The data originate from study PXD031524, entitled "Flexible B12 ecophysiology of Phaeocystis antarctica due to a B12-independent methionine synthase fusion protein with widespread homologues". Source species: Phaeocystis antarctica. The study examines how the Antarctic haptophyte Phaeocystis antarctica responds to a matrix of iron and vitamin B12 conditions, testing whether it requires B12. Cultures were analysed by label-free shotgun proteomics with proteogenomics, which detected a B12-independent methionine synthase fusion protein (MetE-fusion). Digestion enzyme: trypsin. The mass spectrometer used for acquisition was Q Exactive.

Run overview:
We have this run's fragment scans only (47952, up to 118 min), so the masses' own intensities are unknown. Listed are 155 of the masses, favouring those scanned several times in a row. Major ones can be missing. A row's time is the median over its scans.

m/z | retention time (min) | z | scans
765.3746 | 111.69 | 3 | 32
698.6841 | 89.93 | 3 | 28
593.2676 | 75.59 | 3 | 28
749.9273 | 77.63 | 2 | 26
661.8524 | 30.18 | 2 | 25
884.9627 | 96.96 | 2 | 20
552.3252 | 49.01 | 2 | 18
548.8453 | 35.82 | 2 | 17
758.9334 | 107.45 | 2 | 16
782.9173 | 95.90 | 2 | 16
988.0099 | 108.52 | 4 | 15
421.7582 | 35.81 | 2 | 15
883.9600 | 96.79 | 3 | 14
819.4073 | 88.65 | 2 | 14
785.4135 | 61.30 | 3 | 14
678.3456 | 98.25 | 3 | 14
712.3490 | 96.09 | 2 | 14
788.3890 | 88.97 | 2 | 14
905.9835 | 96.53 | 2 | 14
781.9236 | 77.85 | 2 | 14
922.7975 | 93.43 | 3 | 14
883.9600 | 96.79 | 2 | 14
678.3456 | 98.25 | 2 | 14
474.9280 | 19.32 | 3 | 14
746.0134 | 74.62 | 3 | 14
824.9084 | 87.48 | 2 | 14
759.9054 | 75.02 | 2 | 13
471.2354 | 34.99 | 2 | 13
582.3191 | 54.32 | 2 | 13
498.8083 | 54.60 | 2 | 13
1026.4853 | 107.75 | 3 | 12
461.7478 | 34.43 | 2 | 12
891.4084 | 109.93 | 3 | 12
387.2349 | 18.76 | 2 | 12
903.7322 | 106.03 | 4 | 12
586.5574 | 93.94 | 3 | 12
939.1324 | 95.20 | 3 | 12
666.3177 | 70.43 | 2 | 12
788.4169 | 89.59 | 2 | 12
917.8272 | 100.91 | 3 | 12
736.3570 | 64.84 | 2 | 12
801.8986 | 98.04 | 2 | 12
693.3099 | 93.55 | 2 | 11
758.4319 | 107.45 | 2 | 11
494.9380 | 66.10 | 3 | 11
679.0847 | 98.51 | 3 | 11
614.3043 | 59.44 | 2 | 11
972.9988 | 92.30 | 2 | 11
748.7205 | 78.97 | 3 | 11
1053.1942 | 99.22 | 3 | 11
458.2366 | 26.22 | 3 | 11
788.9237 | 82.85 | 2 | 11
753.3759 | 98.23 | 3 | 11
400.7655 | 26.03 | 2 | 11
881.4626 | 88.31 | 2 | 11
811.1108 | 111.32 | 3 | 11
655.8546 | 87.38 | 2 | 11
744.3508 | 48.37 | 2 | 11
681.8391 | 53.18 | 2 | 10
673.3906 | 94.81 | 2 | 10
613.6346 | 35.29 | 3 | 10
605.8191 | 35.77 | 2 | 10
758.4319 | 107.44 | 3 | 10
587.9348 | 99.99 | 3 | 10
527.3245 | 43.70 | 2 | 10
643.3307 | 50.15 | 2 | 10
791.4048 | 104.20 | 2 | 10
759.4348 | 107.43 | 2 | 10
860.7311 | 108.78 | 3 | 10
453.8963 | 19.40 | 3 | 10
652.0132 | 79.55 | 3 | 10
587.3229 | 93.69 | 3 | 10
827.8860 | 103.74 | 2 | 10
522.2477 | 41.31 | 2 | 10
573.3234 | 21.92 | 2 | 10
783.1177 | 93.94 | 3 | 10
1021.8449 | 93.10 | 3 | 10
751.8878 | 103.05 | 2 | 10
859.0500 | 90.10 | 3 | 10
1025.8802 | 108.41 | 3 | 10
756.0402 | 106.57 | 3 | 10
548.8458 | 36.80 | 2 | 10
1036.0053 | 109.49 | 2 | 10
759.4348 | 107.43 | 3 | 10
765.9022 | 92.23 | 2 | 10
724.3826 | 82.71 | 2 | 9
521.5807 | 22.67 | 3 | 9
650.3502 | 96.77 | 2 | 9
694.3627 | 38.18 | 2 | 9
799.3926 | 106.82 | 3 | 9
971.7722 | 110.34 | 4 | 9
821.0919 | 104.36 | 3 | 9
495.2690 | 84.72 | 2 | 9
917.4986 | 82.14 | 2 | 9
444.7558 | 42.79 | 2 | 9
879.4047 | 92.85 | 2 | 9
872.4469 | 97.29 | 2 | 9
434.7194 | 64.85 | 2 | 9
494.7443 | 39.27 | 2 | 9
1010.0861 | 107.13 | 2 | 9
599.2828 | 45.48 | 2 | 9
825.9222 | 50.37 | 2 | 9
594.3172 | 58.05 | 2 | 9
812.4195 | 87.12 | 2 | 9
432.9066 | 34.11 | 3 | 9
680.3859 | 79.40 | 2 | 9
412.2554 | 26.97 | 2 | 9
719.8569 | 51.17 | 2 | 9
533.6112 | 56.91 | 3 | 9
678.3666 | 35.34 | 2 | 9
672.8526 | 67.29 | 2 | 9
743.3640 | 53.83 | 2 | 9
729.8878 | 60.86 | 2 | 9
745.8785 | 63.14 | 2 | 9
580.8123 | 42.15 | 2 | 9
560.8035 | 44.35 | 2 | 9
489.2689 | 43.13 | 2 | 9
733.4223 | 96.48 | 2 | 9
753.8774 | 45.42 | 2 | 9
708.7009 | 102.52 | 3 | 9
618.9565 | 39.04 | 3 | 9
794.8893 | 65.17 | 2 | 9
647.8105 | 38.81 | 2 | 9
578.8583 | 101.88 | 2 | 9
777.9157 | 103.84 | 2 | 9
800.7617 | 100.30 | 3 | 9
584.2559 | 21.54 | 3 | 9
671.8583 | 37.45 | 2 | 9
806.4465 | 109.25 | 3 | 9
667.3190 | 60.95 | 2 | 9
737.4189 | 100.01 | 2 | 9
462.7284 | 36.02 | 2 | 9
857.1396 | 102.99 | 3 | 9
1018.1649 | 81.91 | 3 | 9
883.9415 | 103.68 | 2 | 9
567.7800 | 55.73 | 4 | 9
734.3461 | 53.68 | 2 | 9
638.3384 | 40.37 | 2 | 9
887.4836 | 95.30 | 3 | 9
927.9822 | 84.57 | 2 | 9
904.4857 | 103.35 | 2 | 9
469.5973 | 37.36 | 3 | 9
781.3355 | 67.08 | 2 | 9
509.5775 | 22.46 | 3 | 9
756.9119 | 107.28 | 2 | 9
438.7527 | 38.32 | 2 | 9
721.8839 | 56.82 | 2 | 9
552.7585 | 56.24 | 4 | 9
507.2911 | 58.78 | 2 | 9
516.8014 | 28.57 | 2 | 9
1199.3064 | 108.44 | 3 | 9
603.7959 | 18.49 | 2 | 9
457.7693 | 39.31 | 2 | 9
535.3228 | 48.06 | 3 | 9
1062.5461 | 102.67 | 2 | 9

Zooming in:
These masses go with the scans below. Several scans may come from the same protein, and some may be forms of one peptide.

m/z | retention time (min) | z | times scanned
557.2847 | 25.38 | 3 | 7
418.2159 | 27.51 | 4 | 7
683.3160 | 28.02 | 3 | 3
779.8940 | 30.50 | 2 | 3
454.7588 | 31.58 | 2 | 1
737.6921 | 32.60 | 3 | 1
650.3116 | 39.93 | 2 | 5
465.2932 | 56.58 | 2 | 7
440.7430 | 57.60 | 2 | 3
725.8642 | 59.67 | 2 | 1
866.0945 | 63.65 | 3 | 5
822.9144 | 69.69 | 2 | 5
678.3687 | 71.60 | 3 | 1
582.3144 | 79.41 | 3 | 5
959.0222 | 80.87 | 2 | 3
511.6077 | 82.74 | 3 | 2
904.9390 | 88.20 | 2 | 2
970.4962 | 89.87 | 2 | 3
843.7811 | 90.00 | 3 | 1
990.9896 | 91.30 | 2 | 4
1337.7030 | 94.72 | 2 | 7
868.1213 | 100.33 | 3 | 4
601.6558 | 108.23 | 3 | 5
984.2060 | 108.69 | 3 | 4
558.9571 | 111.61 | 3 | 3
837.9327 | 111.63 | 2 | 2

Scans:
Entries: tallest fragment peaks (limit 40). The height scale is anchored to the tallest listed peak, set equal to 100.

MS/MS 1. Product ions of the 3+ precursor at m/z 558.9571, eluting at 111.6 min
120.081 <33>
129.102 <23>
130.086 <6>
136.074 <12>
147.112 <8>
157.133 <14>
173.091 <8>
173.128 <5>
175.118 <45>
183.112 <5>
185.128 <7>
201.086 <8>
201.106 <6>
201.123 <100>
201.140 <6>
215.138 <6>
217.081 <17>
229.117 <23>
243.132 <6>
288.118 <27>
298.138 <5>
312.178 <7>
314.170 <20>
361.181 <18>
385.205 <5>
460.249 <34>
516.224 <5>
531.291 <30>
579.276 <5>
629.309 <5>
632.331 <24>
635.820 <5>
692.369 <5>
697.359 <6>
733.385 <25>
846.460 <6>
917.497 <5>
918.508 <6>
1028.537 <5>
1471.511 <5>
Proposed sequence: DLSEAIEALTTAVADR
Estimated confidence: very strong, 99%
Other contenders: n/a
From: Ribosome assembly protein 3 (PANT1444_LOCUS16776, A0A7S0F3A5)
Interpreted peaks: 175.118 -> y1, 361.181 -> y3, 460.249 -> y4, 531.291 -> y5, 632.331 -> y6, 733.385 -> y7, 846.460 -> y8, 917.497 -> y9, 229.117 -> b2, 516.224 -> b5, 629.309 -> b6, 1028.537 -> y10-H2O, 298.138 -> b3-H2O, 201.123 -> a2, 157.133 -> int AI-CO, 173.091 -> int TA, 185.128 -> int AI, 201.086 -> int EA, 215.138 -> int LT, 217.081 -> int SE, 243.132 -> int IE, 288.118 -> int SEA, 314.170 -> int EAI, 385.205 -> int AIEA

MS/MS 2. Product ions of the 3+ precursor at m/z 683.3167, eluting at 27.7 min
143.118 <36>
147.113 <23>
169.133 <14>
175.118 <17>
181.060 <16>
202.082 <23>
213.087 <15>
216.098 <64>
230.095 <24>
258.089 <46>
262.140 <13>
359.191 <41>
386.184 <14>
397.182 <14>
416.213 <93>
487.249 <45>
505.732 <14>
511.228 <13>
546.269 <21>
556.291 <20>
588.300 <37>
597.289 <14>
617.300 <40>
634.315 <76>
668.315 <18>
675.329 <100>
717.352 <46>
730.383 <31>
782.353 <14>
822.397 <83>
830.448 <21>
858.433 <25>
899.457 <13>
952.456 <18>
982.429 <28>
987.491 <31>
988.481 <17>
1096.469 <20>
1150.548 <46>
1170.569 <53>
Proposed sequence: AVKPC[Carbamidomethyl]PGGANNC[Carbamidomethyl]FSTAGPDK
Estimated confidence: very strong, 99%
Other contenders: n/a
From: DUF1499 domain-containing protein (PANT1444_LOCUS13009, A0A7S0ETI2)
Interpreted peaks: 147.113 -> y1, 262.140 -> y2, 359.191 -> y3, 416.213 -> y4, 487.249 -> y5, 588.300 -> y6, 675.329 -> y7, 822.397 -> y8, 982.429 -> y9, 1096.469 -> y10, 556.291 -> b5, 952.456 -> b10, 143.118 -> a2, 213.087 -> int PD, 230.095 -> int PC[Carbamidomethyl]-CO, 258.089 -> int PC[Carbamidomethyl], 386.184 -> int KPC[Carbamidomethyl], 397.182 -> int PGGAN, 511.228 -> int PGGANN

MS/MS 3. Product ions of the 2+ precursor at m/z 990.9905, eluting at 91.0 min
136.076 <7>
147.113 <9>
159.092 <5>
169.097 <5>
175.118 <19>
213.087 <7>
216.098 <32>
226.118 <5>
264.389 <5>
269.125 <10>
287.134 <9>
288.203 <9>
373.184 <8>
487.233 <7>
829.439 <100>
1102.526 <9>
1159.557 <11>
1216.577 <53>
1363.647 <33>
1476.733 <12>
Proposed sequence: NTAFALFGGSADPSVEELR
Estimated confidence: very strong, 99%
Other contenders: n/a
From: ABC1 atypical kinase-like domain-containing protein (PANT1444_LOCUS449, A0A7S0DVU3)
Interpreted peaks: 175.118 -> y1, 288.203 -> y2, 829.439 -> y7, 1102.526 -> y10, 1159.557 -> y11, 1216.577 -> y12, 1363.647 -> y13, 1476.733 -> y14, 216.098 -> b2, 287.134 -> b3, 269.125 -> b3-H2O, 487.233 -> b5-H2O, 213.087 -> int DP

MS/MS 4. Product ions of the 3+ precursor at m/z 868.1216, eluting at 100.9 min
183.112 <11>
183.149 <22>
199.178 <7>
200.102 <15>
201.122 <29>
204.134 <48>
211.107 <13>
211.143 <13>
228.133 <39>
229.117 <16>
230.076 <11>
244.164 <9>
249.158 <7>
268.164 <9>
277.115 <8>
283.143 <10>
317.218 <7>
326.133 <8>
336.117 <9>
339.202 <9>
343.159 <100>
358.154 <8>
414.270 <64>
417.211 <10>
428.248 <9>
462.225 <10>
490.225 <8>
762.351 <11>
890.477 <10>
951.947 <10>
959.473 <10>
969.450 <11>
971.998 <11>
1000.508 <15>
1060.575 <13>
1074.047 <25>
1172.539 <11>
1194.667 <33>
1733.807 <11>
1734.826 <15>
Proposed sequence: LNDLFGYDLEEVPERGEVLPIGK
Estimated confidence: strong, 90%
Other contenders: n/a
From: 1-deoxy-D-xylulose-5-phosphate synthase (PANT1444_LOCUS1843, A0A7S0HD10)
Interpreted peaks: 204.134 -> y2, 317.218 -> y3, 414.270 -> y4, 1194.667 -> y11, 890.477 -> y16^2, 971.998 -> y17^2, 1000.508 -> y18^2, 1074.047 -> y19^2, 228.133 -> b2, 343.159 -> b3, 211.107 -> b2-NH3, 326.133 -> b3-NH3, 183.149 -> int LP-CO, 201.122 -> int DL-CO, 211.143 -> int LP, 229.117 -> int DL, 230.076 -> int ND, 268.164 -> int PIG, 336.117 -> int GYD, 490.225 -> int NDLF

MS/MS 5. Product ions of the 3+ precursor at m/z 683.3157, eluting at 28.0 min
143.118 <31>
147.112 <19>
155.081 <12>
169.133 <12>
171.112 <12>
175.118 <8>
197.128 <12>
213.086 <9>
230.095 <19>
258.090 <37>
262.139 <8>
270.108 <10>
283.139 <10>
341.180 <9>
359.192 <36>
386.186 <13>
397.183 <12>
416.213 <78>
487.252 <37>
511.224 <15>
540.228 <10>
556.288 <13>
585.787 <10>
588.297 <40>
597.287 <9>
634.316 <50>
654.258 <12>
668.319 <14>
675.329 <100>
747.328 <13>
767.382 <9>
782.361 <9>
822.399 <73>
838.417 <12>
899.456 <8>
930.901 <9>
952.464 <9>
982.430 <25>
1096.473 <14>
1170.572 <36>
The same precursor as scan 2 and at about the same time. The peaks in common include that scan's y3, y4, y5, y6, y7, y8, y9 and y10.
Proposed sequence: AVKPC[Carbamidomethyl]PGGANNC[Carbamidomethyl]FSTAGPDK
Estimated confidence: very strong, 99%
Other contenders: n/a
From: DUF1499 domain-containing protein (PANT1444_LOCUS13009, A0A7S0ETI2)
Interpreted peaks: 147.112 -> y1, 262.139 -> y2, 359.192 -> y3, 416.213 -> y4, 487.252 -> y5, 588.297 -> y6, 675.329 -> y7, 822.399 -> y8, 982.430 -> y9, 1096.473 -> y10, 171.112 -> b2, 556.288 -> b5, 767.382 -> b8, 838.417 -> b9, 952.464 -> b10, 341.180 -> y3-H2O, 540.228 -> y10-NH3^2, 930.901 -> y18-NH3^2, 143.118 -> a2, 155.081 -> int PG, 213.086 -> int PD, 230.095 -> int PC[Carbamidomethyl]-CO, 258.090 -> int PC[Carbamidomethyl], 270.108 -> int GPD, 283.139 -> int PGGA, 386.186 -> int KPC[Carbamidomethyl], 397.183 -> int PGGAN, 511.224 -> int PGGANN

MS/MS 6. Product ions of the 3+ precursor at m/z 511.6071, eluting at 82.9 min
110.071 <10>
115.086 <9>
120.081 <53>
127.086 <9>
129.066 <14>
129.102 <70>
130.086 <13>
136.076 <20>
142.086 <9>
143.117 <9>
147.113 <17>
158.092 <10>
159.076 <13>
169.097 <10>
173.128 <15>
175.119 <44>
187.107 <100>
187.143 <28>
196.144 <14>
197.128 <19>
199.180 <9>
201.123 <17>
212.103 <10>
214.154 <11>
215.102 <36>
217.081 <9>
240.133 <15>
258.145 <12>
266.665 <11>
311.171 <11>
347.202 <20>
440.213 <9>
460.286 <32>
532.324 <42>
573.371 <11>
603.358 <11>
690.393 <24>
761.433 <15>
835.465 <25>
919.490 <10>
Proposed sequence: DVASVAASAASAPFLR
Estimated confidence: strong, 90%
Other contenders: n/a
From: peptidylprolyl isomerase (PANT1444_LOCUS14886, A0A7S0EZR4)
Interpreted peaks: 175.119 -> y1, 532.324 -> y4, 266.665 -> y4^2, 603.358 -> y5, 690.393 -> y6, 761.433 -> y7, 919.490 -> y9, 215.102 -> b2, 158.092 -> y1-NH3, 187.107 -> a2, 258.145 -> a3, 159.076 -> int AS, 169.097 -> int AP, 120.081 -> immonium F

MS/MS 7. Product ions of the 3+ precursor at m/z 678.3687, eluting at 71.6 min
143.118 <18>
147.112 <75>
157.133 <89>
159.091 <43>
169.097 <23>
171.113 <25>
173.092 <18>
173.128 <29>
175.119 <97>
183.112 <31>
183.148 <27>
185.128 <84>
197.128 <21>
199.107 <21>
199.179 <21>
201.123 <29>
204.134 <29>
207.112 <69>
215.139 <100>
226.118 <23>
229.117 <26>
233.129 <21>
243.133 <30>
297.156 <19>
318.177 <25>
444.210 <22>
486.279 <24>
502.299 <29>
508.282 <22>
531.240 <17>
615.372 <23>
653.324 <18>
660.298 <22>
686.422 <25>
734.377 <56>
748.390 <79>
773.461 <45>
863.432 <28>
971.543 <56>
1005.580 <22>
Proposed sequence: AILSSM[Oxidation]AATISPTSAIALNGK
Estimated confidence: strong, 90%
Other contenders: n/a
From: AMP-dependent synthetase/ligase domain-containing protein (PANT1444_LOCUS4087, A0A7S0E8W3)
Interpreted peaks: 147.112 -> y1, 204.134 -> y2, 318.177 -> y3, 502.299 -> y5, 615.372 -> y6, 686.422 -> y7, 773.461 -> y8, 971.543 -> y10, 486.279 -> y10^2, 185.128 -> b2, 157.133 -> a2

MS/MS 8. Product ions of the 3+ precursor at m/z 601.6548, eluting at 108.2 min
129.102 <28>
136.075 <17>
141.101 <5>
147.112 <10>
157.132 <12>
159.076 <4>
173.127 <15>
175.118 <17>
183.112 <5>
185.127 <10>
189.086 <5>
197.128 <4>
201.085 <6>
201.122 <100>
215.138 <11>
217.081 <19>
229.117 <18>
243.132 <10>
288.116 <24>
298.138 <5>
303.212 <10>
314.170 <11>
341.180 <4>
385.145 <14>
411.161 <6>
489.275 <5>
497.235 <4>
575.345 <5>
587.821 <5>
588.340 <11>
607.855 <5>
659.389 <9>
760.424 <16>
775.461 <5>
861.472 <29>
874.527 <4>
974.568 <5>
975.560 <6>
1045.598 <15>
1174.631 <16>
Relative to scan 1, this peptide measures about 128.09 Da heavier. The peaks in common include that scan's b2. Moved by the same mass: that scan's y1 to 303.212 (y2 here), y3 to 489.275 (y4 here), y4 to 588.340 (y5 here), y5 to 659.389 (y6 here), y6 to 760.424 (y7 here).
Proposed sequence: DLSEAIEALTTAVADRK
Estimated confidence: very strong, 99%
Other contenders: n/a
From: Ribosome assembly protein 3 (PANT1444_LOCUS16776, A0A7S0F3A5)
Interpreted peaks: 147.112 -> y1, 303.212 -> y2, 489.275 -> y4, 588.340 -> y5, 659.389 -> y6, 760.424 -> y7, 861.472 -> y8, 974.568 -> y9, 1045.598 -> y10, 1174.631 -> y11, 587.821 -> y11^2, 229.117 -> b2, 129.102 -> y1-H2O, 298.138 -> b3-H2O, 201.122 -> a2, 157.132 -> int AI-CO, 185.127 -> int AI, 189.086 -> int SE-CO, 197.128 -> int LT-H2O, 201.085 -> int EA, 215.138 -> int LT, 217.081 -> int SE, 243.132 -> int IE, 288.116 -> int SEA, 314.170 -> int EAI

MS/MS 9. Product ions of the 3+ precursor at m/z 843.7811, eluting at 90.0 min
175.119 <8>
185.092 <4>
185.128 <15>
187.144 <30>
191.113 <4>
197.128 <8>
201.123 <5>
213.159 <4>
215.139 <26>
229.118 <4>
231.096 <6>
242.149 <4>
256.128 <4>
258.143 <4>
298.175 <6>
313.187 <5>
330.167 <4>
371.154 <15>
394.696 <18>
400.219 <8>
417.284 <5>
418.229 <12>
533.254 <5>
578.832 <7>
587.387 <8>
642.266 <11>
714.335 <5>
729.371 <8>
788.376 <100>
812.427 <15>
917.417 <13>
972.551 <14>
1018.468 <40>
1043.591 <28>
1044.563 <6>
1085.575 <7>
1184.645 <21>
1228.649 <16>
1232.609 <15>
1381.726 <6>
Proposed sequence: IASQLTDLKDVITITEPSADAAEK
Estimated confidence: strong, 90%
Other contenders: n/a
From: AMP-dependent synthetase/ligase domain-containing protein (PANT1444_LOCUS4087, A0A7S0E8W3)
Interpreted peaks: 418.229 -> y4, 533.254 -> y5, 788.376 -> y8, 394.696 -> y8^2, 917.417 -> y9, 1018.468 -> y10, 1232.609 -> y12, 185.128 -> b2, 400.219 -> b4, 729.371 -> b7, 1085.575 -> b10, 1184.645 -> b11, 258.143 -> y2-H2O, 330.167 -> y3-NH3, 185.092 -> int PS, 187.144 -> int LT-CO, 197.128 -> int LT-H2O, 201.123 -> int DL-CO, 213.159 -> int VI, 215.139 -> int LT, 229.118 -> int DL, 231.096 -> int TE, 242.149 -> int QL, 256.128 -> int PSA, 371.154 -> int PSAD

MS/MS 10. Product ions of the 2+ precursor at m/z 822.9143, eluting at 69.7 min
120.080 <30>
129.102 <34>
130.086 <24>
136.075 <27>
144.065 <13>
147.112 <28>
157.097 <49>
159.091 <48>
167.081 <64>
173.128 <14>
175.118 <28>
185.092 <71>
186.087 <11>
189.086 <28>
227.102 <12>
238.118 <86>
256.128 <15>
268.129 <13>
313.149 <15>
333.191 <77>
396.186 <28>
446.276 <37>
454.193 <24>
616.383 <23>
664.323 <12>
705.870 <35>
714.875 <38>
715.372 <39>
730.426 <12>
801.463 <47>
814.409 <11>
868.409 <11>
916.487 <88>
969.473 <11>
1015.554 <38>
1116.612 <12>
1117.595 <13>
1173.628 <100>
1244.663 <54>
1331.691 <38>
Proposed sequence: DTPSAGTVDANGLLWK
Estimated confidence: very strong, 99%
Other contenders: n/a
From: AMP-dependent synthetase/ligase domain-containing protein (PANT1444_LOCUS4087, A0A7S0E8W3)
Interpreted peaks: 147.112 -> y1, 333.191 -> y2, 446.276 -> y3, 616.383 -> y5, 730.426 -> y6, 801.463 -> y7, 916.487 -> y8, 1015.554 -> y9, 1116.612 -> y10, 1173.628 -> y11, 1244.663 -> y12, 1331.691 -> y13, 714.875 -> y14^2, 129.102 -> y1-H2O, 130.086 -> y1-NH3, 705.870 -> y14-H2O^2, 454.193 -> b5-H2O, 189.086 -> a2, 814.409 -> p-NH3^2, 157.097 -> int PS-CO, 167.081 -> int PS-H2O, 185.092 -> int PS, 186.087 -> int AN, 238.118 -> int PSA-H2O, 256.128 -> int PSA, 313.149 -> int PSAG, 159.091 -> immonium W, 715.372 -> y14^2+i

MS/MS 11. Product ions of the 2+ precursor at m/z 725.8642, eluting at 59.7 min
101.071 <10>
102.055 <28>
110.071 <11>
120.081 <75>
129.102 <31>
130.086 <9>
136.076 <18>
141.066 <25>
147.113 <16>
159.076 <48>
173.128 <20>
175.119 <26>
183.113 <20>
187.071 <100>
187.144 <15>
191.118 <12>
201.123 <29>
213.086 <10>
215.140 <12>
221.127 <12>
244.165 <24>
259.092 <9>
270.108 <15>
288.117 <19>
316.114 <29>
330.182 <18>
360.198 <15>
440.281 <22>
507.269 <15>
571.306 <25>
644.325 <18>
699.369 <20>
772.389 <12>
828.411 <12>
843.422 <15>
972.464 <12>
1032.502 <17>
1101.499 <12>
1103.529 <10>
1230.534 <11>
Proposed sequence: VTFAGFEGAPETPK
Estimated confidence: very strong, 99%
Other contenders: n/a
From: tRNA-binding domain-containing protein (PANT1444_LOCUS18764, A0A7S0I019)
Interpreted peaks: 147.113 -> y1, 244.165 -> y2, 571.306 -> y5, 699.369 -> y7, 828.411 -> y8, 1032.502 -> y10, 1103.529 -> y11, 201.123 -> b2, 129.102 -> y1-H2O, 130.086 -> y1-NH3, 183.113 -> b2-H2O, 330.182 -> b3-H2O, 173.128 -> a2, 102.055 -> immonium E, 120.081 -> immonium F

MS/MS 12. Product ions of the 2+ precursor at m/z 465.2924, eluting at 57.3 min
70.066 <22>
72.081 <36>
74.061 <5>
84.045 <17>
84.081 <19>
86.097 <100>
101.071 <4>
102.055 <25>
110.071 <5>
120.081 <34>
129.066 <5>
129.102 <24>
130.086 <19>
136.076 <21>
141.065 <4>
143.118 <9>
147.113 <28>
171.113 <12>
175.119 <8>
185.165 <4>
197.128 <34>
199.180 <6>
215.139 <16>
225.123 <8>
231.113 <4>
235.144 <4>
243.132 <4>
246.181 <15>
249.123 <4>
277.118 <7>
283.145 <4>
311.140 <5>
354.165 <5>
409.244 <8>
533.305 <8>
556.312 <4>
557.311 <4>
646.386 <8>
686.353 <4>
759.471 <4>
Proposed sequence: VAILSIGTR
Estimated confidence: very strong, 99%
Other contenders: n/a
From: 1-deoxy-D-xylulose-5-phosphate synthase (PANT1444_LOCUS1843, A0A7S0HD10)
Interpreted peaks: 175.119 -> y1, 533.305 -> y5, 646.386 -> y6, 759.471 -> y7, 171.113 -> b2, 143.118 -> a2, 72.081 -> immonium V, 74.061 -> immonium T, 86.097 -> immonium L/I

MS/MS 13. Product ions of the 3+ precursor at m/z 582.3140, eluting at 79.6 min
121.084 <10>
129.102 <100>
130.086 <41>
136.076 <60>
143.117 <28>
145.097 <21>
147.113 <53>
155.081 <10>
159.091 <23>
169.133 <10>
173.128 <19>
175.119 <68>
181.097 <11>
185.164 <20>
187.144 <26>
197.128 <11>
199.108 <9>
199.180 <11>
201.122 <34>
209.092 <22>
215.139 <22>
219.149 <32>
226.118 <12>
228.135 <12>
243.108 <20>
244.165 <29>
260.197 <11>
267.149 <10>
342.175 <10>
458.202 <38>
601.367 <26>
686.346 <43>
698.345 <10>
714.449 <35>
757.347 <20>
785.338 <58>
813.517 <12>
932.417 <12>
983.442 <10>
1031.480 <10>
Proposed sequence: DRGEPTEFVLNQVIK
Estimated confidence: very strong, 99%
Other contenders: n/a
From: peptidylprolyl isomerase (PANT1444_LOCUS14886, A0A7S0EZR4)
Interpreted peaks: 147.113 -> y1, 260.197 -> y2, 244.165 -> y4^2, 601.367 -> y5, 714.449 -> y6, 813.517 -> y7, 458.202 -> b4, 785.338 -> b7, 932.417 -> b8, 1031.480 -> b9, 129.102 -> y1-H2O, 130.086 -> y1-NH3, 757.347 -> a7, 342.175 -> int NQV

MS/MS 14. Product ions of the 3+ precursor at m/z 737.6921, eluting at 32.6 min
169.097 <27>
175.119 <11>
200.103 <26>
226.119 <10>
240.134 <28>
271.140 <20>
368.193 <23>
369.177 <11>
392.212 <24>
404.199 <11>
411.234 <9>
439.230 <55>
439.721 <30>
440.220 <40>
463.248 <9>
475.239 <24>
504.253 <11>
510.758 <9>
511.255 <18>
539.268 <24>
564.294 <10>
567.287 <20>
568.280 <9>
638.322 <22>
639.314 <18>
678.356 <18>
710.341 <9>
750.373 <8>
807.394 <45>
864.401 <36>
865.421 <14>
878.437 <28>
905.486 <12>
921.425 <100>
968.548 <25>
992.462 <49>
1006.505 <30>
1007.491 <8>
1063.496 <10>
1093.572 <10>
Proposed sequence: GAAPAAGAAPAAEAAAAGGGGETASSAK
Estimated confidence: very strong, 99%
Other contenders: n/a
From: aspartate--tRNA ligase (PANT1444_LOCUS3946, A0A7S0E8K9)
Interpreted peaks: 392.212 -> y4, 463.248 -> y5, 564.294 -> y6, 750.373 -> y8, 807.394 -> y9, 404.199 -> y9^2, 864.401 -> y10, 921.425 -> y11, 992.462 -> y12, 1063.496 -> y13, 200.103 -> b3, 368.193 -> b5, 439.230 -> b6, 567.287 -> b8, 638.322 -> b9, 1006.505 -> b13, 411.234 -> a6, 169.097 -> int AP, 240.134 -> int AAP, 271.140 -> int AAGA, 369.177 -> int PAAE

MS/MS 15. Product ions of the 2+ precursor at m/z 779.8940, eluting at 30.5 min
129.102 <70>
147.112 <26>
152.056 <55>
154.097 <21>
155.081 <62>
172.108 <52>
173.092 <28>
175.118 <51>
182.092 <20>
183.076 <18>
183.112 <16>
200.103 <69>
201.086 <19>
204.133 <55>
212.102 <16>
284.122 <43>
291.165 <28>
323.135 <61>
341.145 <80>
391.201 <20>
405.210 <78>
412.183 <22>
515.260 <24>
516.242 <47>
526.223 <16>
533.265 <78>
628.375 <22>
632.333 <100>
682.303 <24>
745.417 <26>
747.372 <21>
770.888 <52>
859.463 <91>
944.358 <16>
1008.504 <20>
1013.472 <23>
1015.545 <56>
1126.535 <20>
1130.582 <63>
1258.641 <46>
Proposed sequence: QATGADGVNIVQNSGK
Estimated confidence: very strong, 99%
Other contenders: n/a
From: tRNA-binding domain-containing protein (PANT1444_LOCUS18764, A0A7S0I019)
Interpreted peaks: 147.112 -> y1, 204.133 -> y2, 291.165 -> y3, 405.210 -> y4, 533.265 -> y5, 632.333 -> y6, 745.417 -> y7, 859.463 -> y8, 1015.545 -> y10, 1130.582 -> y11, 1258.641 -> y13, 200.103 -> b2, 129.102 -> y1-H2O, 515.260 -> y5-H2O, 516.242 -> y5-NH3, 182.092 -> b2-H2O, 183.076 -> b2-NH3, 284.122 -> b3-NH3, 341.145 -> b4-NH3, 412.183 -> b5-NH3, 526.223 -> b6-H2O, 1008.504 -> b11-H2O, 172.108 -> a2, 770.888 -> p-H2O^2, 155.081 -> int AT-H2O, 173.092 -> int AT

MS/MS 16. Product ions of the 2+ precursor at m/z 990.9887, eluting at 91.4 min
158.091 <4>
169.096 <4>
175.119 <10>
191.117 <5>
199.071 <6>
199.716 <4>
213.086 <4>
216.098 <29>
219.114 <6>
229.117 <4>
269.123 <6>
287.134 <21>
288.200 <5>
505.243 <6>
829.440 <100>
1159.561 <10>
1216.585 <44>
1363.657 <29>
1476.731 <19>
Same precursor as scan 3 and at about the same time. Shared peaks include scan 3's b3, y1, y2, y7, y11, y12, y13 and y14.
Proposed sequence: NTAFALFGGSADPSVEELR
Estimated confidence: very strong, 99%
Other contenders: n/a
From: ABC1 atypical kinase-like domain-containing protein (PANT1444_LOCUS449, A0A7S0DVU3)
Interpreted peaks: 175.119 -> y1, 288.200 -> y2, 829.440 -> y7, 1159.561 -> y11, 1216.585 -> y12, 1363.657 -> y13, 1476.731 -> y14, 216.098 -> b2, 287.134 -> b3, 505.243 -> b5, 158.091 -> y1-NH3, 199.071 -> b2-NH3, 269.123 -> b3-H2O, 191.117 -> int AF-CO, 213.086 -> int DP, 219.114 -> int AF, 229.117 -> int VE

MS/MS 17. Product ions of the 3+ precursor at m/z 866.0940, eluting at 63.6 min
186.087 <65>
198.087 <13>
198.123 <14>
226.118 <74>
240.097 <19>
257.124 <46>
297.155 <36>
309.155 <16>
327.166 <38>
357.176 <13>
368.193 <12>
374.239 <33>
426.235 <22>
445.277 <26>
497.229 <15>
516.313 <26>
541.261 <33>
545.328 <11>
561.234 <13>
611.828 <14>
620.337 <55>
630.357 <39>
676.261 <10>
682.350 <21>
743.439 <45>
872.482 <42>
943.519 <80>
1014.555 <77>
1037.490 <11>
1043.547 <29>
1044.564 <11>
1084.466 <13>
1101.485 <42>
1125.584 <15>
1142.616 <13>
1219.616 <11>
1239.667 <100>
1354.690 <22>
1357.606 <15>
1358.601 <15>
Proposed sequence: GAAPAAGAAPAAEAAAAGGGGETASSAKN[Deamidated]AAK
Estimated confidence: very weak, 20%
Other contenders: GAAPAAGAAPAAEAAAAGGGGETASSAKNAAK picked at isotope +1, very weak, 10%
From: aspartate--tRNA ligase (PANT1444_LOCUS3946, A0A7S0E8K9), if the peptide is right
Interpreted peaks (best match): 297.155 -> b4, 368.193 -> b5, 1219.616 -> b16

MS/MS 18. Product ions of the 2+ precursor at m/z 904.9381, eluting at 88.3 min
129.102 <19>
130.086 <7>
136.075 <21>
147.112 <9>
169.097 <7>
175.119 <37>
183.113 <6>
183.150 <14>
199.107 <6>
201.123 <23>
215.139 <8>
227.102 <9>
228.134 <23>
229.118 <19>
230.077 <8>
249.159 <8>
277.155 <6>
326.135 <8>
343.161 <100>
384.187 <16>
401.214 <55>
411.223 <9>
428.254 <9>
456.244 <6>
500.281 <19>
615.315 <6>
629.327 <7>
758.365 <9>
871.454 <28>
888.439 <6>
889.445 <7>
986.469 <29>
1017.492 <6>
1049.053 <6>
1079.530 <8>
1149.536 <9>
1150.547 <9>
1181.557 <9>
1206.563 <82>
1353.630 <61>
Proposed sequence: LNDLFGYDLEEVPER
Estimated confidence: very strong, 99%
Other contenders: n/a
From: 1-deoxy-D-xylulose-5-phosphate synthase (PANT1444_LOCUS1843, A0A7S0HD10)
Interpreted peaks: 175.119 -> y1, 401.214 -> y3, 500.281 -> y4, 629.327 -> y5, 758.365 -> y6, 871.454 -> y7, 986.469 -> y8, 1149.536 -> y9, 1206.563 -> y10, 1353.630 -> y11, 228.134 -> b2, 343.161 -> b3, 456.244 -> b4, 384.187 -> y3-NH3, 326.135 -> b3-NH3, 199.107 -> int PE-CO, 201.123 -> int DL-CO, 227.102 -> int PE, 229.118 -> int DL, 230.077 -> int ND, 136.075 -> immonium Y, 1150.547 -> y9+i

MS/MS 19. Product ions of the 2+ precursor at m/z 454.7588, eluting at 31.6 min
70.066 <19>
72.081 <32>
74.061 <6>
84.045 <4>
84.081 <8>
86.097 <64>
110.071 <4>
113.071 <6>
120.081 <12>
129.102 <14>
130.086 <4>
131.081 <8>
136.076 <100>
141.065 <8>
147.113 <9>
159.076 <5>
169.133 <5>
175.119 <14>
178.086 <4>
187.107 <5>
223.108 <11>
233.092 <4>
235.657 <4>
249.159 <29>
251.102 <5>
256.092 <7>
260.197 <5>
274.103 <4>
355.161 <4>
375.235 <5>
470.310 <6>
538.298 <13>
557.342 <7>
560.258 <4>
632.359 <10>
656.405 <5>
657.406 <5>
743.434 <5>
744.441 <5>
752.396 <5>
Proposed sequence: YIEATALK
Estimated confidence: strong, 90%
Other contenders: n/a
From: 1-deoxy-D-xylulose-5-phosphate synthase (PANT1444_LOCUS1843, A0A7S0HD10)
Interpreted peaks: 147.113 -> y1, 260.197 -> y2, 632.359 -> y6, 129.102 -> y1-H2O, 130.086 -> y1-NH3, 249.159 -> a2, 74.061 -> immonium T, 84.045 -> immonium E-H2O, 84.081 -> immonium K-NH3, 86.097 -> immonium L/I, 136.076 -> immonium Y
Another precursor seems to contribute: GTDVYSLR, charge 2, m/z 455.74; its peaks: 159.076 -> b2, 175.119 -> y1, 274.103 -> b3, 375.235 -> y3, 538.298 -> y4, 752.396 -> y6

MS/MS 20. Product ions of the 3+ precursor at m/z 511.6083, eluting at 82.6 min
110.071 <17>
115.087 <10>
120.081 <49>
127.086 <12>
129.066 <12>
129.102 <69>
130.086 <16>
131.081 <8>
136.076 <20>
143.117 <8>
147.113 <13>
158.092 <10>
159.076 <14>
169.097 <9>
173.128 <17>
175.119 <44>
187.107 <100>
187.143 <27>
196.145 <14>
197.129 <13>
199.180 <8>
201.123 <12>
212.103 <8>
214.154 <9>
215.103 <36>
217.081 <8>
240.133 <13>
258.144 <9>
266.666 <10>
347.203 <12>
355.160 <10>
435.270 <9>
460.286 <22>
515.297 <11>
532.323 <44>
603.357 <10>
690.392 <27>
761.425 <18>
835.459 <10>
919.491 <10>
Same precursor as scan 6 and at about the same time. Shared peaks include scan 6's b2, y1, y4, y4^2, y5, y6, y7 and y9.
Proposed sequence: DVASVAASAASAPFLR
Estimated confidence: very strong, 99%
Other contenders: n/a
From: peptidylprolyl isomerase (PANT1444_LOCUS14886, A0A7S0EZR4)
Interpreted peaks: 175.119 -> y1, 435.270 -> y3, 532.323 -> y4, 266.666 -> y4^2, 603.357 -> y5, 690.392 -> y6, 761.425 -> y7, 919.491 -> y9, 215.103 -> b2, 158.092 -> y1-NH3, 515.297 -> y4-NH3, 355.160 -> b4-H2O, 187.107 -> a2, 258.144 -> a3, 131.081 -> int AS-CO, 159.076 -> int AS, 169.097 -> int AP, 120.081 -> immonium F

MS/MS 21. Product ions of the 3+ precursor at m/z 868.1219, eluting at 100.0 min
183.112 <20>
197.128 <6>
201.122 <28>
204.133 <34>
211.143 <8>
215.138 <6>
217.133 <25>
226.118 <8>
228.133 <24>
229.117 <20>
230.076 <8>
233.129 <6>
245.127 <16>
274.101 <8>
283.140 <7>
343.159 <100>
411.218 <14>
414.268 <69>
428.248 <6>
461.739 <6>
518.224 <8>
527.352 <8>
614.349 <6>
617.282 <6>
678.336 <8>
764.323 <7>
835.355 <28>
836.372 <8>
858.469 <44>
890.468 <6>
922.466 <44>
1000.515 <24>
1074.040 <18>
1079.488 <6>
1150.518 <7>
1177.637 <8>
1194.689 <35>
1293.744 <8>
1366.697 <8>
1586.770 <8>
The same precursor as scan 4. Shared peaks include scan 4's b2, b3, y2, y4, y16^2, y18^2 and y19^2.
Proposed sequence: LNDLFGYDLEEVPERGEVLPIGK
Estimated confidence: strong, 90%
Other contenders: n/a
From: 1-deoxy-D-xylulose-5-phosphate synthase (PANT1444_LOCUS1843, A0A7S0HD10)
Interpreted peaks: 204.133 -> y2, 414.268 -> y4, 527.352 -> y5, 1293.744 -> y12, 890.468 -> y16^2, 1000.515 -> y18^2, 1074.040 -> y19^2, 228.133 -> b2, 343.159 -> b3, 197.128 -> int VP, 201.122 -> int DL-CO, 211.143 -> int LP, 229.117 -> int DL, 230.076 -> int ND

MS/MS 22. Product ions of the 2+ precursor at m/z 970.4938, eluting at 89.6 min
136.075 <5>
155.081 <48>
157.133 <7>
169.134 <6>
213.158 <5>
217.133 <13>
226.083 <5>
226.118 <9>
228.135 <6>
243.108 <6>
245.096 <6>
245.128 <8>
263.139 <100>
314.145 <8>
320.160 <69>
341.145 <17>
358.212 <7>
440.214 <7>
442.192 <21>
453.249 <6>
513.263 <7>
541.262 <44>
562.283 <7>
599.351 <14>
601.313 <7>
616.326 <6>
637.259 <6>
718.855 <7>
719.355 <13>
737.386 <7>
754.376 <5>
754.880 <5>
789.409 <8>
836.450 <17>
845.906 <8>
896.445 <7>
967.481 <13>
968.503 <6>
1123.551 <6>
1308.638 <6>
Proposed sequence: TPDQVPVVSEAANQAIGPF
Estimated confidence: strong, 90%
Other contenders: n/a
From: Protein TIC 20 (PANT1444_LOCUS18861, A0A7S0I0B2)
Interpreted peaks: 263.139 -> y2, 320.160 -> y3, 442.192 -> b4, 541.262 -> b5, 737.386 -> b7, 836.450 -> b8, 1123.551 -> b11, 1308.638 -> b13, 245.128 -> y2-H2O, 513.263 -> a5, 155.081 -> int GP, 228.135 -> int QV, 243.108 -> int NQ, 314.145 -> int ANQ, 341.145 -> int PDQ, 440.214 -> int PDQV

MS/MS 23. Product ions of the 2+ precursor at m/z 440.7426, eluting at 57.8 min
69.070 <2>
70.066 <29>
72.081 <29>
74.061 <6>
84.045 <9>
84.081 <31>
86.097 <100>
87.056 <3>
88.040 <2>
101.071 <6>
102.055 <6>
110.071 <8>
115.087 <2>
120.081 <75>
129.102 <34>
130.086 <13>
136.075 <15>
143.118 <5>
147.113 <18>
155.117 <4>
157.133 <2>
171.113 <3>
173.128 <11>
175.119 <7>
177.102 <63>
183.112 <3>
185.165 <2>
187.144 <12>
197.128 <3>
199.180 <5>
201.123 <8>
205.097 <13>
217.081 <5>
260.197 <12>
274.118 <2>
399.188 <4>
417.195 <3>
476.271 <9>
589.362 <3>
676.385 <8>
Proposed sequence: GFSISELK
Estimated confidence: very strong, 99%
Other contenders: n/a
From: 1-deoxy-D-xylulose-5-phosphate synthase (PANT1444_LOCUS1843, A0A7S0HD10)
Interpreted peaks: 147.113 -> y1, 260.197 -> y2, 476.271 -> y4, 676.385 -> y6, 205.097 -> b2, 129.102 -> y1-H2O, 130.086 -> y1-NH3, 274.118 -> b3-H2O, 177.102 -> a2, 173.128 -> int SI-CO, 183.112 -> int SI-H2O, 201.123 -> int SI, 217.081 -> int SE, 417.195 -> int SISE, 84.045 -> immonium E-H2O, 84.081 -> immonium K-NH3, 86.097 -> immonium L/I, 102.055 -> immonium E, 120.081 -> immonium F

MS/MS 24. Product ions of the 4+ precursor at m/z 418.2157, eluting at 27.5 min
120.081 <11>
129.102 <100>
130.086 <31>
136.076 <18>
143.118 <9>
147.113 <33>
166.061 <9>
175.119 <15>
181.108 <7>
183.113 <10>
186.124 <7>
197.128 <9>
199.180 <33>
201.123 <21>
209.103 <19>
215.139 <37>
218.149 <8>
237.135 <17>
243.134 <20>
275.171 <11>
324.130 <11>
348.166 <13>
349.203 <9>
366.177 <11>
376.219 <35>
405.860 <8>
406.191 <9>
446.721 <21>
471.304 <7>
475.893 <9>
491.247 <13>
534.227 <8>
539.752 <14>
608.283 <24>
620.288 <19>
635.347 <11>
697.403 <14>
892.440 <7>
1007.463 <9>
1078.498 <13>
Proposed sequence: LLEVHADSGKEDTGAK
Estimated confidence: very strong, 98%
Other contenders: n/a
From: Small ribosomal subunit protein eS1 (PANT1444_LOCUS15629, A0A7S0HQA3)
Interpreted peaks: 147.113 -> y1, 218.149 -> y2, 275.171 -> y3, 376.219 -> y4, 491.247 -> y5, 620.288 -> y6, 892.440 -> y9, 446.721 -> y9^2, 1007.463 -> y10, 1078.498 -> y11, 539.752 -> y11^2, 608.283 -> y12^2, 405.860 -> y12^3, 129.102 -> y1-H2O, 130.086 -> y1-NH3, 201.123 -> y2-NH3, 199.180 -> a2, 181.108 -> int HA-CO, 186.124 -> int GK, 209.103 -> int HA, 215.139 -> int LE-CO, 237.135 -> int VH, 243.134 -> int LE, 324.130 -> int HAD, 348.166 -> int EVH-H2O, 366.177 -> int EVH, 406.191 -> y12^3+i

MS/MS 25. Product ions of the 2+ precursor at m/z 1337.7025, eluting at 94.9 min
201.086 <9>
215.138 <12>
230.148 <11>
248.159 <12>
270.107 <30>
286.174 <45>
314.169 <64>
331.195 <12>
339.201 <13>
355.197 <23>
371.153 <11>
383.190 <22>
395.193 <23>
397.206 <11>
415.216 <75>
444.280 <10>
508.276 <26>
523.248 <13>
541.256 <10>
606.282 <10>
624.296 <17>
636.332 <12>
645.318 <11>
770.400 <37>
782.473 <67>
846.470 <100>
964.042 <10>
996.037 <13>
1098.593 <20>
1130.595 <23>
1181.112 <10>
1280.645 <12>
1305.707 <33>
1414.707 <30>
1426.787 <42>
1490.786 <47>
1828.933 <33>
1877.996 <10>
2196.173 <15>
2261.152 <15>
Proposed sequence: unidentified

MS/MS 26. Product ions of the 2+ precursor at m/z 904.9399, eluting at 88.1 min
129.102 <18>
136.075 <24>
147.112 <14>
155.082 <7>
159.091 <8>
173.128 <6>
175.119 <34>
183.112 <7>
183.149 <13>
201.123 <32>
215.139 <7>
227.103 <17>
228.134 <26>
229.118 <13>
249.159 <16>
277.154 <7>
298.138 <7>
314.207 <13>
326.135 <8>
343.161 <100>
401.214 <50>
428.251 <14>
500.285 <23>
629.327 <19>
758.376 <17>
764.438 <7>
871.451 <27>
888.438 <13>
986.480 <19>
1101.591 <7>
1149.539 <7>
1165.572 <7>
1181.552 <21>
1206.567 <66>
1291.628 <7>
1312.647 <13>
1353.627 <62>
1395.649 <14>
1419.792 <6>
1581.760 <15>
Same precursor as scan 18 and at about the same time. The peaks in common include scan 18's y4, y5, y6, y7, y8, y9, y10 and y11.
Proposed sequence: LNDLFGYDLEEVPER
Estimated confidence: very strong, 99%
Other contenders: n/a
From: 1-deoxy-D-xylulose-5-phosphate synthase (PANT1444_LOCUS1843, A0A7S0HD10)
Interpreted peaks: 175.119 -> y1, 401.214 -> y3, 500.285 -> y4, 629.327 -> y5, 758.376 -> y6, 871.451 -> y7, 986.480 -> y8, 1149.539 -> y9, 1206.567 -> y10, 1353.627 -> y11, 1581.760 -> y13, 228.134 -> b2, 343.161 -> b3, 326.135 -> b3-NH3, 201.123 -> int DL-CO, 227.103 -> int PE, 229.118 -> int DL, 136.075 -> immonium Y

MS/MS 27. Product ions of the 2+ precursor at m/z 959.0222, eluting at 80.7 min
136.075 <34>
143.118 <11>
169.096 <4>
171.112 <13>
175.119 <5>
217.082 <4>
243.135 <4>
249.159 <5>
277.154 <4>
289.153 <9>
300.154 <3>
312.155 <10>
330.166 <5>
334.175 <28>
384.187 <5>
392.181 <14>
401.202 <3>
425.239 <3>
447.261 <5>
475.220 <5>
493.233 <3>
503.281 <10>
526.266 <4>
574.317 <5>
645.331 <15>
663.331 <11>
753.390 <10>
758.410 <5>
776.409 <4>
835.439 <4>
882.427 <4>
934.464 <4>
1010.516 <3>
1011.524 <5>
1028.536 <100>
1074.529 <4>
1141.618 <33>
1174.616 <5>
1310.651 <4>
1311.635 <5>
Proposed sequence: AVYIDTIIPGTQAANLEK
Estimated confidence: strong, 90%
Other contenders: n/a
From: PDZ domain-containing protein (PANT1444_LOCUS1333, A0A7S0H6K3)
Interpreted peaks: 503.281 -> y4, 574.317 -> y5, 1028.536 -> y10, 1141.618 -> y11, 171.112 -> b2, 334.175 -> b3, 447.261 -> b4, 663.331 -> b6, 776.409 -> b7, 1010.516 -> y10-H2O, 758.410 -> b7-H2O, 143.118 -> a2, 217.082 -> int DT, 243.135 -> int LE, 249.159 -> int YI-CO, 277.154 -> int YI, 312.155 -> int IDT-H2O, 330.166 -> int IDT, 384.187 -> int PGTQ, 392.181 -> int YID, 136.075 -> immonium Y

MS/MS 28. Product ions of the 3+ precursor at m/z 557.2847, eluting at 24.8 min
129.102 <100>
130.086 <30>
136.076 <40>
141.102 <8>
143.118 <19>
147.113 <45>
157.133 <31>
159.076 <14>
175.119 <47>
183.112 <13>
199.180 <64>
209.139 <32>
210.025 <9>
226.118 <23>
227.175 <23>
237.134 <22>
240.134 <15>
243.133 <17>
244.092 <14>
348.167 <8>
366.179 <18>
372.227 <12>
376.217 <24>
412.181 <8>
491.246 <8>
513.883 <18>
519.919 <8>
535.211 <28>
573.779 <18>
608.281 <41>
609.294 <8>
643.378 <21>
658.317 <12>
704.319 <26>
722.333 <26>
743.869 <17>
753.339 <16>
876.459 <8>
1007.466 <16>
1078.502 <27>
Same neutral mass as scan 24, at another charge, but 3 min earlier. Shared peaks include scan 24's y1, y4, y5, y10, y11 and y12^2.
Proposed sequence: LLEVHADSGKEDTGAK
Estimated confidence: strong, 90%
Other contenders: n/a
From: Small ribosomal subunit protein eS1 (PANT1444_LOCUS15629, A0A7S0HQA3)
Interpreted peaks: 147.113 -> y1, 376.217 -> y4, 491.246 -> y5, 1007.466 -> y10, 1078.502 -> y11, 608.281 -> y12^2, 722.333 -> y14^2, 227.175 -> b2, 129.102 -> y1-H2O, 130.086 -> y1-NH3, 366.179 -> y7-NH3^2, 199.180 -> a2

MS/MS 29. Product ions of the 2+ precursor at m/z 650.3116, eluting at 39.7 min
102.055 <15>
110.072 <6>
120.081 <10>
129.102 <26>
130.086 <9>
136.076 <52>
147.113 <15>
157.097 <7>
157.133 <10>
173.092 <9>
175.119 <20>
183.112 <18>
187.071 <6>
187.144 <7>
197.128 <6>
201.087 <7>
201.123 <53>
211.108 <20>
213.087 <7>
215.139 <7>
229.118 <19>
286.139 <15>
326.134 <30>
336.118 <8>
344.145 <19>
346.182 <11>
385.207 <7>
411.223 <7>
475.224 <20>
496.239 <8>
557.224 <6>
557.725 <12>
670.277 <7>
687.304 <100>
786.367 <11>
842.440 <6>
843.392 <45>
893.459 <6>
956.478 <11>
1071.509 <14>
Proposed sequence: EVDIGVPDENGR
Estimated confidence: very strong, 99%
Other contenders: n/a
From: AAA+ ATPase domain-containing protein (PANT1444_LOCUS8165, A0A7S0EFU5)
Interpreted peaks: 175.119 -> y1, 346.182 -> y3, 475.224 -> y4, 687.304 -> y6, 786.367 -> y7, 843.392 -> y8, 956.478 -> y9, 1071.509 -> y10, 229.118 -> b2, 344.145 -> b3, 670.277 -> y6-NH3, 211.108 -> b2-H2O, 326.134 -> b3-H2O, 496.239 -> b5-H2O, 102.055 -> a1, 201.123 -> a2, 129.102 -> int GV-CO, 157.097 -> int GV, 197.128 -> int VP, 213.087 -> int PD, 286.139 -> int DIG, 385.207 -> int VDIG

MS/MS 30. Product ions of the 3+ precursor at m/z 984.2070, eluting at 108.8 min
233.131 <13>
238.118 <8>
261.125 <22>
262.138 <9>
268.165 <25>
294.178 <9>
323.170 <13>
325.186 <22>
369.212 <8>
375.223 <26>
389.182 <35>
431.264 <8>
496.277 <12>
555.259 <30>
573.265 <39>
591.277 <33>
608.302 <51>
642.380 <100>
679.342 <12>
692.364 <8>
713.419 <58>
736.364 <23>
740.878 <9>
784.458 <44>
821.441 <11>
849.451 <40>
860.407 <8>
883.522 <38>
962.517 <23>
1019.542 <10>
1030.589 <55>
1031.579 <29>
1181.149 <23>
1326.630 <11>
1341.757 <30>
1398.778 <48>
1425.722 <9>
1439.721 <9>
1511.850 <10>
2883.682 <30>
Proposed sequence: M[Oxidation]LQTTPPQLGDAGLLGPTLFVAAPAVLDK
Estimated confidence: very strong, 99%
Other contenders: n/a
From: AMP-dependent synthetase/ligase domain-containing protein (PANT1444_LOCUS4087, A0A7S0E8W3)
Interpreted peaks: 262.138 -> y2, 375.223 -> y3, 642.380 -> y6, 713.419 -> y7, 784.458 -> y8, 883.522 -> y9, 1030.589 -> y10, 1341.757 -> y13, 1398.778 -> y14, 261.125 -> b2, 389.182 -> b3, 591.277 -> b5, 1326.630 -> b13, 1439.721 -> b14, 325.186 -> b3-CH4SO, 573.265 -> b5-H2O, 1019.542 -> b10-CH4SO, 233.131 -> a2, 268.165 -> int LGP, 323.170 -> int PPQ, 369.212 -> int LGPT, 431.264 -> int LFVA, 496.277 -> int PAVLD, 608.302 -> int PPQLGD

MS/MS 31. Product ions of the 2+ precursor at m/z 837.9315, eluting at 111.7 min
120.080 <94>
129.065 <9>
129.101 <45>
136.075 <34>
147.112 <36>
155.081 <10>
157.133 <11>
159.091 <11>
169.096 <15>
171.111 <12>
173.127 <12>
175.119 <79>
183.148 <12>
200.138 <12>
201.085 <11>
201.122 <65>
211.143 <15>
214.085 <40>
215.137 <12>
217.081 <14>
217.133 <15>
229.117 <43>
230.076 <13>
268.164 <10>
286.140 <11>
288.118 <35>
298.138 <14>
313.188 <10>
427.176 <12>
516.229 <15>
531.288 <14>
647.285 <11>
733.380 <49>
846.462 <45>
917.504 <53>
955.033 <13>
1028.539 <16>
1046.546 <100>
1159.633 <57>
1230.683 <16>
Same neutral mass as scan 1, in a different charge state and at about the same time. Shared peaks include scan 1's b2, b5, y1, y5, y7, y8 and y9.
Proposed sequence: DLSEAIEALTTAVADR
Estimated confidence: very strong, 99%
Other contenders: n/a
From: Ribosome assembly protein 3 (PANT1444_LOCUS16776, A0A7S0F3A5)
Interpreted peaks: 175.119 -> y1, 531.288 -> y5, 733.380 -> y7, 846.462 -> y8, 917.504 -> y9, 1046.546 -> y10, 1159.633 -> y11, 229.117 -> b2, 516.229 -> b5, 1028.539 -> y10-H2O, 298.138 -> b3-H2O, 427.176 -> b4-H2O, 201.122 -> a2, 171.111 -> int AV, 201.085 -> int EA, 215.137 -> int LT, 217.081 -> int SE, 286.140 -> int VAD, 288.118 -> int SEA

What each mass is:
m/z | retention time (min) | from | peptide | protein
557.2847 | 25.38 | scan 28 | LLEVHADSGKEDTGAK | Small ribosomal subunit protein eS1 (A0A7S0HQA3)
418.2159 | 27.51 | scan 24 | LLEVHADSGKEDTGAK | Small ribosomal subunit protein eS1 (A0A7S0HQA3)
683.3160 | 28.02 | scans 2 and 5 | AVKPC[Carbamidomethyl]PGGANNC[Carbamidomethyl]FSTAGPDK | DUF1499 domain-containing protein (A0A7S0ETI2)
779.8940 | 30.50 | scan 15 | QATGADGVNIVQNSGK | tRNA-binding domain-containing protein (A0A7S0I019)
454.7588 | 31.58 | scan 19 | YIEATALK | 1-deoxy-D-xylulose-5-phosphate synthase (A0A7S0HD10)
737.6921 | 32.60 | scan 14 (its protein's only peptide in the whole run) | GAAPAAGAAPAAEAAAAGGGGETASSAK | aspartate--tRNA ligase (A0A7S0E8K9) (rests on one peptide)
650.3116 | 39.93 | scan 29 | EVDIGVPDENGR | AAA+ ATPase domain-containing protein (A0A7S0EFU5)
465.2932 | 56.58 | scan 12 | VAILSIGTR | 1-deoxy-D-xylulose-5-phosphate synthase (A0A7S0HD10)
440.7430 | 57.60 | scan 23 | GFSISELK | 1-deoxy-D-xylulose-5-phosphate synthase (A0A7S0HD10)
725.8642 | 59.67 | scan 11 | VTFAGFEGAPETPK | tRNA-binding domain-containing protein (A0A7S0I019)
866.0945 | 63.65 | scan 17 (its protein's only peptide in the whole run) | GAAPAAGAAPAAEAAAAGGGGETASSAKN[Deamidated]AAK (only a guess) | aspartate--tRNA ligase (A0A7S0E8K9), if the peptide is right (rests on one peptide)
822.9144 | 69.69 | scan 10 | DTPSAGTVDANGLLWK | AMP-dependent synthetase/ligase domain-containing protein (A0A7S0E8W3)
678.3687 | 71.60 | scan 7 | AILSSM[Oxidation]AATISPTSAIALNGK | AMP-dependent synthetase/ligase domain-containing protein (A0A7S0E8W3)
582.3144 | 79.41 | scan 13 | DRGEPTEFVLNQVIK | peptidylprolyl isomerase (A0A7S0EZR4)
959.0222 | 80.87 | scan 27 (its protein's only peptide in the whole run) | AVYIDTIIPGTQAANLEK | PDZ domain-containing protein (A0A7S0H6K3) (rests on one peptide)
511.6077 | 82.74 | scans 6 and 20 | DVASVAASAASAPFLR | peptidylprolyl isomerase (A0A7S0EZR4)
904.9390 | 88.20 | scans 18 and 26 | LNDLFGYDLEEVPER | 1-deoxy-D-xylulose-5-phosphate synthase (A0A7S0HD10)
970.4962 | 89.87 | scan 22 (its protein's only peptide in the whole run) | TPDQVPVVSEAANQAIGPF | Protein TIC 20 (A0A7S0I0B2) (rests on one peptide)
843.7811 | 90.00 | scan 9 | IASQLTDLKDVITITEPSADAAEK | AMP-dependent synthetase/ligase domain-containing protein (A0A7S0E8W3)
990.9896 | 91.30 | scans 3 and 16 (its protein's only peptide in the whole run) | NTAFALFGGSADPSVEELR | ABC1 atypical kinase-like domain-containing protein (A0A7S0DVU3) (rests on one peptide)
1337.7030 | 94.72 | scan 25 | unknown | -
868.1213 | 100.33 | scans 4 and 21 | LNDLFGYDLEEVPERGEVLPIGK | 1-deoxy-D-xylulose-5-phosphate synthase (A0A7S0HD10)
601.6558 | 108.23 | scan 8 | DLSEAIEALTTAVADRK | Ribosome assembly protein 3 (A0A7S0F3A5)
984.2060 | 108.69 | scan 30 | M[Oxidation]LQTTPPQLGDAGLLGPTLFVAAPAVLDK | AMP-dependent synthetase/ligase domain-containing protein (A0A7S0E8W3)
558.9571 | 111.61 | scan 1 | DLSEAIEALTTAVADR | Ribosome assembly protein 3 (A0A7S0F3A5)
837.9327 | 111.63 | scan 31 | DLSEAIEALTTAVADR | Ribosome assembly protein 3 (A0A7S0F3A5)

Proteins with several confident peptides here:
- Scans 1, 8 and 31: 2 peptides of Ribosome assembly protein 3 (PANT1444_LOCUS16776, A0A7S0F3A5). These scans cover residues 112-128 of its 302 residues.
- Scans 4, 12, 18, 19, 21, 23 and 26: 5 peptides of 1-deoxy-D-xylulose-5-phosphate synthase (PANT1444_LOCUS1843, A0A7S0HD10). These scans cover residues 65-72, 545-567, 584-592 and 698-705 of its 727 residues.
- Scans 6, 13 and 20: 2 peptides of peptidylprolyl isomerase (PANT1444_LOCUS14886, A0A7S0EZR4). These scans cover residues 103-118 and 171-185 of its 243 residues.
- Scans 7, 9, 10 and 30: 4 peptides of AMP-dependent synthetase/ligase domain-containing protein (PANT1444_LOCUS4087, A0A7S0E8W3). These scans cover residues 18-33, 183-206, 261-281 and 330-358 of its 574 residues.
- Scans 11 and 15: 2 peptides of tRNA-binding domain-containing protein (PANT1444_LOCUS18764, A0A7S0I019). These scans cover residues 92-107 and 355-368 of its 415 residues.